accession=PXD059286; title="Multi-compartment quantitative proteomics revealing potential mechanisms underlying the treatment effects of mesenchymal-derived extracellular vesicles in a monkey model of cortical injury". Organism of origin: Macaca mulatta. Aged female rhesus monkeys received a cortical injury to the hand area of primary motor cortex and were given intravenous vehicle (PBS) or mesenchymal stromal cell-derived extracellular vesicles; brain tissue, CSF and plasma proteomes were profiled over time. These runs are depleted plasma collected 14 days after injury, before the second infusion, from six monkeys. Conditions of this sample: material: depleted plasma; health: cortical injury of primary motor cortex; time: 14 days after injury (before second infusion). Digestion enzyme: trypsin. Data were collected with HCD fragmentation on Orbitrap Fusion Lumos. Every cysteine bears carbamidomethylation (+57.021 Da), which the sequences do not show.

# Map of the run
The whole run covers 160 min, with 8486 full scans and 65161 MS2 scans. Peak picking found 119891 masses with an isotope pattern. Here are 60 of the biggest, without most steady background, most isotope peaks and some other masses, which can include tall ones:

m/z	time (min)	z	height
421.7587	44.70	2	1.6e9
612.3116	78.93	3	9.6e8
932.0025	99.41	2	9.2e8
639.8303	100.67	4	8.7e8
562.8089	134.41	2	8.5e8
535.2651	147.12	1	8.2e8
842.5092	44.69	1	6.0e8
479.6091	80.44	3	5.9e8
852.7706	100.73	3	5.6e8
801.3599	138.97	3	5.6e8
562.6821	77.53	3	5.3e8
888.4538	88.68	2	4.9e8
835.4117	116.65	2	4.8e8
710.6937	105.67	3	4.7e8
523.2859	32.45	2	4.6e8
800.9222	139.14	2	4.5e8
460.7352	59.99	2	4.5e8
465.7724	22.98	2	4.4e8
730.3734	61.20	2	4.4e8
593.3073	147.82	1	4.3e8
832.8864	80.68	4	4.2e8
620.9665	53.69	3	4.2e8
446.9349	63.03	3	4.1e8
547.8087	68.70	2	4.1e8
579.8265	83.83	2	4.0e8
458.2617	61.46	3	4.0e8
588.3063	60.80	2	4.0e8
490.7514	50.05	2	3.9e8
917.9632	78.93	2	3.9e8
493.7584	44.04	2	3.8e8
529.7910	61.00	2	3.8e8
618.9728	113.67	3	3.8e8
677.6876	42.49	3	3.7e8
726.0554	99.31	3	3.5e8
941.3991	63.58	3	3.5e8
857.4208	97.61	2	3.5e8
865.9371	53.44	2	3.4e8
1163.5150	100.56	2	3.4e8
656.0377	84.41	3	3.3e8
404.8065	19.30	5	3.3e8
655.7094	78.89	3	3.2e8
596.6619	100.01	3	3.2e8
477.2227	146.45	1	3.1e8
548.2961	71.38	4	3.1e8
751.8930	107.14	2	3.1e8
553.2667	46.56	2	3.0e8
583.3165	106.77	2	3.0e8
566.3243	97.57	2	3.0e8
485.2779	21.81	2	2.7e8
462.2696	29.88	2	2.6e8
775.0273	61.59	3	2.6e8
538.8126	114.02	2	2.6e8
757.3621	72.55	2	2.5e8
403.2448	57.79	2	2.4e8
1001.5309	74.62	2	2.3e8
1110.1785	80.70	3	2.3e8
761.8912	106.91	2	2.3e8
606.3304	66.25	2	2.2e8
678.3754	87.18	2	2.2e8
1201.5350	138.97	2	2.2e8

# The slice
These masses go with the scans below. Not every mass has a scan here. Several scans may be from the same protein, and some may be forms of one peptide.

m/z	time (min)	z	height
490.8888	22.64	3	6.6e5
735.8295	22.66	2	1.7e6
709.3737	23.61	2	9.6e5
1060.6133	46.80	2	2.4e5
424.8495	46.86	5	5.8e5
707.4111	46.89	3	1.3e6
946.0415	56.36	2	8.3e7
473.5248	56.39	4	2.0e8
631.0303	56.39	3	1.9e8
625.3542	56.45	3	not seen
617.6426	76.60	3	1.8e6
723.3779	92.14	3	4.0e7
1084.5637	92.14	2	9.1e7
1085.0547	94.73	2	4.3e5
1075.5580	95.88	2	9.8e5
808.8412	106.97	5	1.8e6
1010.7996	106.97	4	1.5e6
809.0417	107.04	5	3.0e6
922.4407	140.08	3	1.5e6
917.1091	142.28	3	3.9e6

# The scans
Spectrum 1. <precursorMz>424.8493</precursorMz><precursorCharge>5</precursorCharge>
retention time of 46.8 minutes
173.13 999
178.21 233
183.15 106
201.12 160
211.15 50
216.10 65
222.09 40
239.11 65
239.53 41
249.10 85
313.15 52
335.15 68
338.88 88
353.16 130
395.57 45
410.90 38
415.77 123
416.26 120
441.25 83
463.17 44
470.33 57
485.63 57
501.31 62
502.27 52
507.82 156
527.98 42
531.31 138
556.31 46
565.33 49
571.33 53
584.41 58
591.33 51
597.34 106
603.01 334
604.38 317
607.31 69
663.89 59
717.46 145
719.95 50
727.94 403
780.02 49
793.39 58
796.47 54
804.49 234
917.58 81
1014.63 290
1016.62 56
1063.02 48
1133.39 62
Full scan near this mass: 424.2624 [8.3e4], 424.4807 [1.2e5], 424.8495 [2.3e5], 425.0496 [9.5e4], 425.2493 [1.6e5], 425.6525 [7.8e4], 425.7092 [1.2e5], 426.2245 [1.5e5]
Rank 1: LSINTHPSQKPLSITVRTK (confidence 99%)
Peak identities: a2 173.13, int(PL-CO) 183.15, b2 201.12, int(PL) 211.15, int(NT) 216.10, int(TH) 239.11, int(NTH-H2O) 335.15, y9^3 338.88, int(NTH) 353.16, int(PSQK) 441.25, y13^3 485.63, y9^2 507.82, y14^3 531.31, y16^3 603.01, y5 604.38, y6 717.46, y13^2 727.94, y14^2 796.47, y7 804.49, y8 917.58, y9 1014.63

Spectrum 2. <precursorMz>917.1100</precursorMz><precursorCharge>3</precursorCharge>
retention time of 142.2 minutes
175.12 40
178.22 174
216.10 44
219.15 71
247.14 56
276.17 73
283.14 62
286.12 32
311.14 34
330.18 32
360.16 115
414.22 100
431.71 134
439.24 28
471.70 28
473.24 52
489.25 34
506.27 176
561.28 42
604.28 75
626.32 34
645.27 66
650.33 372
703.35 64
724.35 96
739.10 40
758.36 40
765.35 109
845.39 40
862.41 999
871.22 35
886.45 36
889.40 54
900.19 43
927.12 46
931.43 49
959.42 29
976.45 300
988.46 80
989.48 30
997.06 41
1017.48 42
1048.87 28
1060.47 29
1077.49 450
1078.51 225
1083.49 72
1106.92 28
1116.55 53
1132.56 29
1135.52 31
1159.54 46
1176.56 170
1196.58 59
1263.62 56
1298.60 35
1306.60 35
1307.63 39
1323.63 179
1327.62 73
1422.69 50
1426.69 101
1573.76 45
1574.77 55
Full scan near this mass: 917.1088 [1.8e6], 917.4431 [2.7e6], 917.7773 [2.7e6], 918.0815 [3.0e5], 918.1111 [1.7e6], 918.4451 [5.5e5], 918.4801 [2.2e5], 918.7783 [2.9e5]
Rank 1: YFKPGMPFDLMVFVTNPDGSPAYR (confidence 99%)
Peak identities: y1 175.12, int(TN) 216.10, int(VF-CO) 219.15, int(VF) 247.14, int(FK) 276.17, a2 283.14, int(PGM) 286.12, b2 311.14, int(PFD) 360.16, int(KPGM) 414.22, y8^2 431.71, b3 439.24, int(PFDL) 473.24, y4-NH3 489.25, y4 506.27, int(PFDLM) 604.28, int(PGMPFD) 645.27, y6 650.33, y13-NH3^2 703.35, b6 724.35, y7 765.35, y8-NH3 845.39, y8 862.41, y9-NH3 959.42, y9 976.45, y10-NH3 1060.47, y10 1077.49, b9 1083.49, y11-NH3 1159.54, y11 1176.56, b10 1196.58, y12-NH3 1306.60, y12 1323.63, b11 1327.62, y13 1422.69, b12 1426.69, b13 1573.76, b13+i 1574.77

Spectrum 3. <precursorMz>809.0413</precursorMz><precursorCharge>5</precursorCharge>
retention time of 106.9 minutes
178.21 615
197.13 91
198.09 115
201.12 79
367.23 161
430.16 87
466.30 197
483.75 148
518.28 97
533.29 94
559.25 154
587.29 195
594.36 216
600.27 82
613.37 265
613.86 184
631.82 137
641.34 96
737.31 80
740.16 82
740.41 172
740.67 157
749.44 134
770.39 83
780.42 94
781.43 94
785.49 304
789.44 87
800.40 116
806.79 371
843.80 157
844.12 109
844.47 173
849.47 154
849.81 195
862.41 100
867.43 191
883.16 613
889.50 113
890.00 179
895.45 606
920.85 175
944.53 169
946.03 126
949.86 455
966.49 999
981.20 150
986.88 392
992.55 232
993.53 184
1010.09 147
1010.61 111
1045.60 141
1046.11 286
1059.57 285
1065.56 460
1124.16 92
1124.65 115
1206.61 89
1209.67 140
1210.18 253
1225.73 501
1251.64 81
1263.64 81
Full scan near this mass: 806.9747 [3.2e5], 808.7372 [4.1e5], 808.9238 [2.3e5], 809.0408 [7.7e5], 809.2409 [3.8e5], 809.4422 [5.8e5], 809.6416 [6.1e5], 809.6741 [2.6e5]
Rank 1: VPVAVQGEDAVQSLTQGDGVAKLSINTHPSQKPLSITVR as its M+1 isotope (confidence 95%)
Peak identities: b2 197.13, int(SL) 201.12, b4 367.23, int(QGED) 430.16, b5 466.30, b6 594.36, y11^2 613.37, y21^3 749.44, b8 780.42, b8+i 781.43, y7 785.49, y14^2 789.44, y23^3 806.79, y24^3 849.47, y25^3 883.16, y16^2 889.50, y16^2+i 890.00, b9 895.45, y26^3 920.85, y17^2 946.03, y27^3 949.86, b10 966.49, y28^3 992.55, y18^2 1010.09, y19^2 1045.60, y19^2+i 1046.11, b11 1065.56, y23^2 1209.67, y23^2+i 1210.18, y11 1225.73, b13-NH3 1263.64

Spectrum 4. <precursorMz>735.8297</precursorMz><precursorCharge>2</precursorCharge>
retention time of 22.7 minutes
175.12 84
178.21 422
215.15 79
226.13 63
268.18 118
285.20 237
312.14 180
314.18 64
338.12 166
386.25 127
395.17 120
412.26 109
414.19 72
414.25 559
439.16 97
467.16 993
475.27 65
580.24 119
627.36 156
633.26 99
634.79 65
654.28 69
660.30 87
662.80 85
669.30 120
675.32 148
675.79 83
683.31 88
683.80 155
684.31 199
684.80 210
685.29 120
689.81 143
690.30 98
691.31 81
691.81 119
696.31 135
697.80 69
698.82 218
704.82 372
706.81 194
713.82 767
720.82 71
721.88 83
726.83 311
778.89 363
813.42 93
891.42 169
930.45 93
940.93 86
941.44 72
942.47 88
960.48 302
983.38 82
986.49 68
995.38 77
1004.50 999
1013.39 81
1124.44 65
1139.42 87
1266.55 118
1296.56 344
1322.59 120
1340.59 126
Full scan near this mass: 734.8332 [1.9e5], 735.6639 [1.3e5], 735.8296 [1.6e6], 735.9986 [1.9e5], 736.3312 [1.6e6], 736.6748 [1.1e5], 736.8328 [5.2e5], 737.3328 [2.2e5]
Rank 1: KRELSEAEQATR with an iron(III) ion in place of three protons (+52.911 Da) (unlocalised) (confidence 85%)
Peak identities: y1 175.12, b2-NH3 268.18, b2 285.20, a3 439.16, b3 467.16, y4 475.27, b4 580.24, parent-H2O^2 726.83, y8 891.42, y9-H2O 986.49, y9 1004.50, b9 1124.44, b11 1296.56

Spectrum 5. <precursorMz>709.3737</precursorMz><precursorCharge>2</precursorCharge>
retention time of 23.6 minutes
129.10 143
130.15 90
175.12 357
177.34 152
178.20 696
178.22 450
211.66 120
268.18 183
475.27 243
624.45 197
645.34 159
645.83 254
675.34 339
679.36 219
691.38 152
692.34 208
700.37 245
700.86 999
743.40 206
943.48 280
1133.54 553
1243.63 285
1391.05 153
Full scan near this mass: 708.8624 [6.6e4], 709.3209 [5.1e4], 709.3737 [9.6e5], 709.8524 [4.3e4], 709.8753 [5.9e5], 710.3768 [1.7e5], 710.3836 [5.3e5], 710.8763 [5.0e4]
Relative to scan 4, this peptide measures about 52.91 Da lighter. Shared peaks include that scan's y1 and y4. Shifted by that mass: scan 4's b11 to 1243.63.
Rank 1: KRELSEAEQATR (confidence 90%)
Peak identities: y1 175.12, b2-NH3 268.18, y4 475.27, y11^2 645.34, y6 675.34, parent-H2O^2 700.37, parent-NH3^2 700.86, b6 743.40, b8 943.48, y10 1133.54, b11 1243.63

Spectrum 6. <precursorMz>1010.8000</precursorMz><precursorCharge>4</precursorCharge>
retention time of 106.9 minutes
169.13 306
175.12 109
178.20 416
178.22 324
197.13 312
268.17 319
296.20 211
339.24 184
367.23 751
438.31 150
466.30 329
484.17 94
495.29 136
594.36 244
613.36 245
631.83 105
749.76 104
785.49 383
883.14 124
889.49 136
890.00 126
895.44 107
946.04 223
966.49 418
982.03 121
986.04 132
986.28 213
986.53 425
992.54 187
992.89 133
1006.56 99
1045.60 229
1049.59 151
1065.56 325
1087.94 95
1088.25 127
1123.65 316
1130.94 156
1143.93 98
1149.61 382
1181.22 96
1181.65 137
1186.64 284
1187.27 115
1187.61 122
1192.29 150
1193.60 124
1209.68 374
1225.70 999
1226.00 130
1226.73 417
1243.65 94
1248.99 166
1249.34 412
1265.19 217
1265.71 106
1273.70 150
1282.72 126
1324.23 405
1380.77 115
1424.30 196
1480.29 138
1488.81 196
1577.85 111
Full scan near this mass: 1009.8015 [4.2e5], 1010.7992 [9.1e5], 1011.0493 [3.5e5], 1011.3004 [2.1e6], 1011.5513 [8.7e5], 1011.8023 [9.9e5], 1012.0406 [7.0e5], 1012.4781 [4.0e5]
Rank 1: VPVAVQGEDAVQSLTQGDGVAKLSINTHPSQKPLSITVR (confidence 98%)
Peak identities: a2 169.13, y1 175.12, b2 197.13, int(PVA) 268.17, b3 296.20, a4 339.24, b4 367.23, a5 438.31, b5 466.30, int(PVAVQ) 495.29, b6 594.36, y11^2 613.36, y7 785.49, y16^2 889.49, b9 895.44, y17^2 946.04, b10 966.49, y38^4 986.04, y38^4+i 986.28, y38^4+2i 986.53, y28^3 992.54, y19^2 1045.60, b11 1065.56, y21^2 1123.65, y33^3 1149.61, y34^3 1192.29, b12 1193.60, y23^2 1209.68, y36^3 1248.99, y24-NH3^2 1265.19, y24^2 1273.70, y25^2 1324.23, y26^2 1380.77, y27^2 1424.30

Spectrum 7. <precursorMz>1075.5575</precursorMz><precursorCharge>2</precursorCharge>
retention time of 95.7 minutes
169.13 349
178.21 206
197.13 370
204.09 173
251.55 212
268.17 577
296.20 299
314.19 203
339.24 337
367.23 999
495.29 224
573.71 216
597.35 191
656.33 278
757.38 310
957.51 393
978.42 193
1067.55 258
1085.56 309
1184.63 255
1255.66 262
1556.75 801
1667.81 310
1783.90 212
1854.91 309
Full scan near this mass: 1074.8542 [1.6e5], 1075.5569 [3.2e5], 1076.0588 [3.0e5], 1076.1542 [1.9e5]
Rank 1: VPVAVQGEDAVQSLTQGD(-h2o)GVAK (confidence 30%)
Peak identities: a2 169.13, b2 197.13, int(PVA) 268.17, b3 296.20, a4 339.24, b4 367.23, int(PVAVQ) 495.29, y7 656.33, y8 757.38, y10 957.51, y11-H2O 1067.55, y11 1085.56, y12 1184.63, y13 1255.66, y16 1556.75, y17-NH3 1667.81, y18 1783.90, y19 1854.91

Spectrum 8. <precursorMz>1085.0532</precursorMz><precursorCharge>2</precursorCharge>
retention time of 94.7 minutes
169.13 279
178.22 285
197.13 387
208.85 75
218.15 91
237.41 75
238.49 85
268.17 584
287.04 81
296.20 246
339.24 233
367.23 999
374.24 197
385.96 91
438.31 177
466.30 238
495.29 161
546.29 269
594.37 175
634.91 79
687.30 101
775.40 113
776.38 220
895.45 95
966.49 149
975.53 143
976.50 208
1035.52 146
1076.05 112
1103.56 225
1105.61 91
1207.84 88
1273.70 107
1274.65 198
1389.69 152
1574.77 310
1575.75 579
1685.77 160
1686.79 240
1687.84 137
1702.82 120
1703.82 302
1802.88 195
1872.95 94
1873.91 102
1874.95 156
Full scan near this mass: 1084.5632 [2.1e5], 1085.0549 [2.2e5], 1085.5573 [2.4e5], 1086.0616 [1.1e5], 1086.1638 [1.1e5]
Relative to scan 6, this peptide measures about 1871.08 Da lighter. The peaks in common include scan 6's b2, b3, b4, b5, b6, b9 and b10.
Rank 1: VPVAVQGEDAVQSLTQ(deam)GDGVAK (confidence 70%) / VPVAVQGEDAVQ(deam)SLTQGDGVAK (confidence 20%)
Peak identities, taking the likeliest candidate: a2 169.13, b2 197.13, y2 218.15, int(PVA) 268.17, b3 296.20, a4 339.24, b4 367.23, y4 374.24, a5 438.31, b5 466.30, int(PVAVQ) 495.29, y6 546.29, b6 594.37, y8 776.38, b9 895.45, b10 966.49, y10 976.50, y21^2 1035.52, parent-H2O^2 1076.05, y13 1274.65, y14 1389.69, y16 1575.75, y17-NH3 1686.79, y17 1703.82, y18 1802.88, y19 1873.91

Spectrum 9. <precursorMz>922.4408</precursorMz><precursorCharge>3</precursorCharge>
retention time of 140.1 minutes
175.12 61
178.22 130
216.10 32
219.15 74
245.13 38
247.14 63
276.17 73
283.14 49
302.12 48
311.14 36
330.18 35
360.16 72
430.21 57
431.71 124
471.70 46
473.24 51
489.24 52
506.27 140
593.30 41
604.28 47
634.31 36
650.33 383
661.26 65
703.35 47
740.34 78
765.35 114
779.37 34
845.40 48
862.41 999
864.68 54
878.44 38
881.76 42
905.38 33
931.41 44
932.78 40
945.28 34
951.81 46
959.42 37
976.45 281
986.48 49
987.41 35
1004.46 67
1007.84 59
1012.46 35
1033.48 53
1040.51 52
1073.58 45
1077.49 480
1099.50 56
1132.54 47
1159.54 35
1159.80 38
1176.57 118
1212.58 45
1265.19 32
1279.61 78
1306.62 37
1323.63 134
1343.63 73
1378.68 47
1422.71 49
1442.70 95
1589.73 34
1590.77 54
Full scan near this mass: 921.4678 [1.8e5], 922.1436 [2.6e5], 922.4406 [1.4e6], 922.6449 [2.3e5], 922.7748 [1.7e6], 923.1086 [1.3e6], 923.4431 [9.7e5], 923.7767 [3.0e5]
Relative to scan 2, this peptide measures about 15.99 Da heavier. The peaks in common include scan 2's y7, y8, y8^2, y9, y10, y11, y12 and y13. Moved by the same mass: that scan's b6 to 740.34, b9 to 1099.50, b10 to 1212.58, b11 to 1343.63, b12 to 1442.70.
Rank 1: YFKPGM(ox)PFDLMVFVTNPDGSPAYR (confidence 98%)
Peak identities: y1 175.12, int(TN) 216.10, int(VF-CO) 219.15, y4-NH3^2 245.13, int(VF) 247.14, int(FK) 276.17, a2 283.14, int(PGM(ox)) 302.12, b2 311.14, int(PFD) 360.16, int(KPGM(ox)) 430.21, y8^2 431.71, int(PFDL) 473.24, y4-NH3 489.24, y4 506.27, b5 593.30, int(PFDLM) 604.28, y6 650.33, int(PGM(ox)PFD) 661.26, y13-NH3^2 703.35, b6 740.34, y7 765.35, y8 862.41, y9-NH3 959.42, y9 976.45, y10 1077.49, b9 1099.50, y11-NH3 1159.54, y11 1176.57, b10 1212.58, b11-CH4SO 1279.61, y12-NH3 1306.62, y12 1323.63, b11 1343.63, b12-CH4SO 1378.68, y13 1422.71, b12 1442.70

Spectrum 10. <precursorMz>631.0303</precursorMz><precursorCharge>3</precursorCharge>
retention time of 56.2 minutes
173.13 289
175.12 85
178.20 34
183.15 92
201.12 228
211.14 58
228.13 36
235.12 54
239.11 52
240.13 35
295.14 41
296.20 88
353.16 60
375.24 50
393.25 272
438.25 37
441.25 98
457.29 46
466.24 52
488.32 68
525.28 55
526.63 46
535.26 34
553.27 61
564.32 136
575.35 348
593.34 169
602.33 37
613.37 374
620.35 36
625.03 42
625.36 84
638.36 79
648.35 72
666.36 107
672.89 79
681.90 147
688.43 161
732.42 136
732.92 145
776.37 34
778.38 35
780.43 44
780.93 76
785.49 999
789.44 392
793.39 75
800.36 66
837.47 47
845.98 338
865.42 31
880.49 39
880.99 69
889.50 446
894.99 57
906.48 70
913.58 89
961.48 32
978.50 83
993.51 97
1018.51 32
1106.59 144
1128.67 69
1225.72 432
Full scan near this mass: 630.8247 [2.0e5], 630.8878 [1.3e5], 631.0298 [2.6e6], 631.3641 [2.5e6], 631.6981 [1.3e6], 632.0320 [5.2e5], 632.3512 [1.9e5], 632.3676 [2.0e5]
Against scan 1, the neutral mass is about 229.14 Da lighter. Recurring here: that scan's b2. Shifted by that mass: scan 1's y5 to 375.24 (y3 here), y6 to 488.32 (y4 here), y7 to 575.35 (y5 here), y8 to 688.43 (y6 here), y9 to 785.49 (y7 here).
Rank 1: LSINTHPSQKPLSITVR (confidence 99%)
Peak identities: a2 173.13, y1 175.12, int(PL-CO) 183.15, b2 201.12, int(PL) 211.14, int(IN) 228.13, int(HP) 235.12, int(TH) 239.11, b3-H2O 296.20, int(NTH) 353.16, y3 375.24, y7^2 393.25, int(PSQK) 441.25, y8^2 457.29, int(INTH) 466.24, y4 488.32, y14^3 526.63, y15^3 564.32, y5 575.35, y16^3 593.34, b11^2 602.33, y11^2 613.37, parent-H2O^3 625.03, parent-NH3^3 625.36, a6 638.36, b6-H2O 648.35, b6 666.36, y12-H2O^2 672.89, y12^2 681.90, y6 688.43, y13^2 732.42, y13^2+i 732.92, y14-H2O^2 780.43, y14-NH3^2 780.93, y7 785.49, y14^2 789.44, y15-NH3^2 837.47, y15^2 845.98, y16-H2O^2 880.49, y16-NH3^2 880.99, y16^2 889.50, y8 913.58, b9-NH3 961.48, b9 978.50, b10 1106.59, y10 1128.67, y11 1225.72

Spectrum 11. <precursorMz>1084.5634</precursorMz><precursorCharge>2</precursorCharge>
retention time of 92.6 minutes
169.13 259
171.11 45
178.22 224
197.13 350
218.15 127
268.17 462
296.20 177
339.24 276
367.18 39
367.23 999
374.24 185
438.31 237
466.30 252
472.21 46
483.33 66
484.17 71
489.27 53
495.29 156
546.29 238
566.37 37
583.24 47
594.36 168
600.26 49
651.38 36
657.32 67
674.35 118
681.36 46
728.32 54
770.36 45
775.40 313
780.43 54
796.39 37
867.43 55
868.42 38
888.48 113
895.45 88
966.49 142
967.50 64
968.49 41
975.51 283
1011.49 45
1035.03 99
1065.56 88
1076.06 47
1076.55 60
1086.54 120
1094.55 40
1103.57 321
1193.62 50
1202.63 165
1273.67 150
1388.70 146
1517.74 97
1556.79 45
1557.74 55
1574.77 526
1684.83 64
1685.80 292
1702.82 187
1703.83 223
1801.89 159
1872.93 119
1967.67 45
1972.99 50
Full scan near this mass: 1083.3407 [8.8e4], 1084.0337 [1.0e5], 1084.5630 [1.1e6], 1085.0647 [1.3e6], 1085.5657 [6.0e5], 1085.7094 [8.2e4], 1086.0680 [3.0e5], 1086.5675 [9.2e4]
Against scan 6, this peptide measures about 1872.06 Da lighter. Recurring here: that scan's b3, b4, b5, b6, b9, b10, b11 and b12.
Rank 1: VPVAVQGEDAVQSLTQGDGVAK (confidence 99%)
Peak identities: a2 169.13, int(VA) 171.11, b2 197.13, y2 218.15, int(PVA) 268.17, b3 296.20, a4 339.24, b4 367.23, y4 374.24, a5 438.31, b5 466.30, y5 489.27, int(PVAVQ) 495.29, y6 546.29, b6 594.36, b7 651.38, y7-NH3 657.32, y7 674.35, y8 775.40, b8 780.43, y9 888.48, b9 895.45, b10 966.49, y10 975.51, y21^2 1035.03, b11 1065.56, y11-NH3 1086.54, y11 1103.57, b12 1193.62, y12 1202.63, y13 1273.67, y14 1388.70, y15 1517.74, y16-NH3 1557.74, y16 1574.77, y17-H2O 1684.83, y17-NH3 1685.80, y17 1702.82, y17+i 1703.83, y18 1801.89, y19 1872.93

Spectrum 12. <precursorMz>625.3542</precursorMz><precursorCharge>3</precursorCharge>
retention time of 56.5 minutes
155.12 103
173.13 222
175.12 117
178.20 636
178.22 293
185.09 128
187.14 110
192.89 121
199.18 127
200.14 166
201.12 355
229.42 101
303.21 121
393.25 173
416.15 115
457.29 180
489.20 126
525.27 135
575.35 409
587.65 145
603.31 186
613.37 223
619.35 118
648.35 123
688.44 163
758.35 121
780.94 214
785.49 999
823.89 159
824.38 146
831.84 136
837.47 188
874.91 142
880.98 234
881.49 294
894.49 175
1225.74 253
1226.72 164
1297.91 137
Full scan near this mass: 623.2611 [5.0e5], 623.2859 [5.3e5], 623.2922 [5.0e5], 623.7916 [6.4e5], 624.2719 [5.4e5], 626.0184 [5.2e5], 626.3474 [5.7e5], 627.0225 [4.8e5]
Compared with scan 10, the neutral mass is about 17.03 Da lighter. Shared peaks include scan 10's y1, y5, y6, y7, y7^2, y8^2, y11 and y11^2. Moved by the same mass, divided by the ion's charge: scan 10's y14^2 to 780.94, y15^2 to 837.47, y16^2 to 880.98.
Rank 1: LSIN(-nh3)THPSQKPLSITVR (confidence 70%)
Peak identities: a2 173.13, y1 175.12, int(PS) 185.09, b2 201.12, y7^2 393.25, y8^2 457.29, y5 575.35, y11^2 613.37, parent-H2O^3 619.35, y6 688.44, y14^2 780.94, y7 785.49, y15^2 837.47, y16^2 880.98, y11 1225.74

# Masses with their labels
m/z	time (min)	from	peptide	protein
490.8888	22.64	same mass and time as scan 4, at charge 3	KRELSEAEQATR and an iron(III) ion in place of three protons (+52.911 Da), position not fixed by the fragments	Complement C3 (H9EXI6)
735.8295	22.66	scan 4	KRELSEAEQATR plus an iron(III) ion in place of three protons (+52.911 Da), site not determined	Complement C3 (H9EXI6)
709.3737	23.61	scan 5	KRELSEAEQATR	Complement C3 (H9EXI6)
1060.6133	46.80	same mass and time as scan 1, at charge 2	LSINTHPSQKPLSITVRTK	Complement C3 (H9EXI6)
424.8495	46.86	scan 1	LSINTHPSQKPLSITVRTK	Complement C3 (H9EXI6)
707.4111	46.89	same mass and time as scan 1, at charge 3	LSINTHPSQKPLSITVRTK	Complement C3 (H9EXI6)
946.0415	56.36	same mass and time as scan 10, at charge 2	LSINTHPSQKPLSITVR	Complement C3 (H9EXI6)
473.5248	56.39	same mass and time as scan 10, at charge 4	LSINTHPSQKPLSITVR	Complement C3 (H9EXI6)
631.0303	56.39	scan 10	LSINTHPSQKPLSITVR	Complement C3 (H9EXI6)
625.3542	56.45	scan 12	LSIN(-nh3)THPSQKPLSITVR (uncertain)	Complement C3 (H9EXI6), if the peptide is right
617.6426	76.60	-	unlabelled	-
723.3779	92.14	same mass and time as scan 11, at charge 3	VPVAVQGEDAVQSLTQGDGVAK	Complement C3 (H9EXI6)
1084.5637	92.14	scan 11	VPVAVQGEDAVQSLTQGDGVAK	Complement C3 (H9EXI6)
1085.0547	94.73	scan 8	VPVAVQGEDAVQSLTQ(deam)GDGVAK (site uncertain)	Complement C3 (H9EXI6)
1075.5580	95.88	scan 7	VPVAVQGEDAVQSLTQGD(-h2o)GVAK (only a guess)	Complement C3 (H9EXI6), if the peptide is right
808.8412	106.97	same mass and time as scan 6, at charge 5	VPVAVQGEDAVQSLTQGDGVAKLSINTHPSQKPLSITVR	Complement C3 (H9EXI6)
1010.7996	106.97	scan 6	VPVAVQGEDAVQSLTQGDGVAKLSINTHPSQKPLSITVR	Complement C3 (H9EXI6)
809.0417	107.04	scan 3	VPVAVQGEDAVQSLTQGDGVAKLSINTHPSQKPLSITVR as its M+1 isotope	Complement C3 (H9EXI6)
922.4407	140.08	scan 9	YFKPGM(ox)PFDLMVFVTNPDGSPAYR	Complement C3 (H9EXI6)
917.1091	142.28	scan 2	YFKPGMPFDLMVFVTNPDGSPAYR	Complement C3 (H9EXI6)

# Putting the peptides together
- Scans 1, 2, 3, 4, 5, 6, 8, 9, 10 and 11: 6 peptides of Complement C3 (C3, H9EXI6). These scans cover residues 363-439 of its 1663 residues. Scans 7 and 12 may belong here too.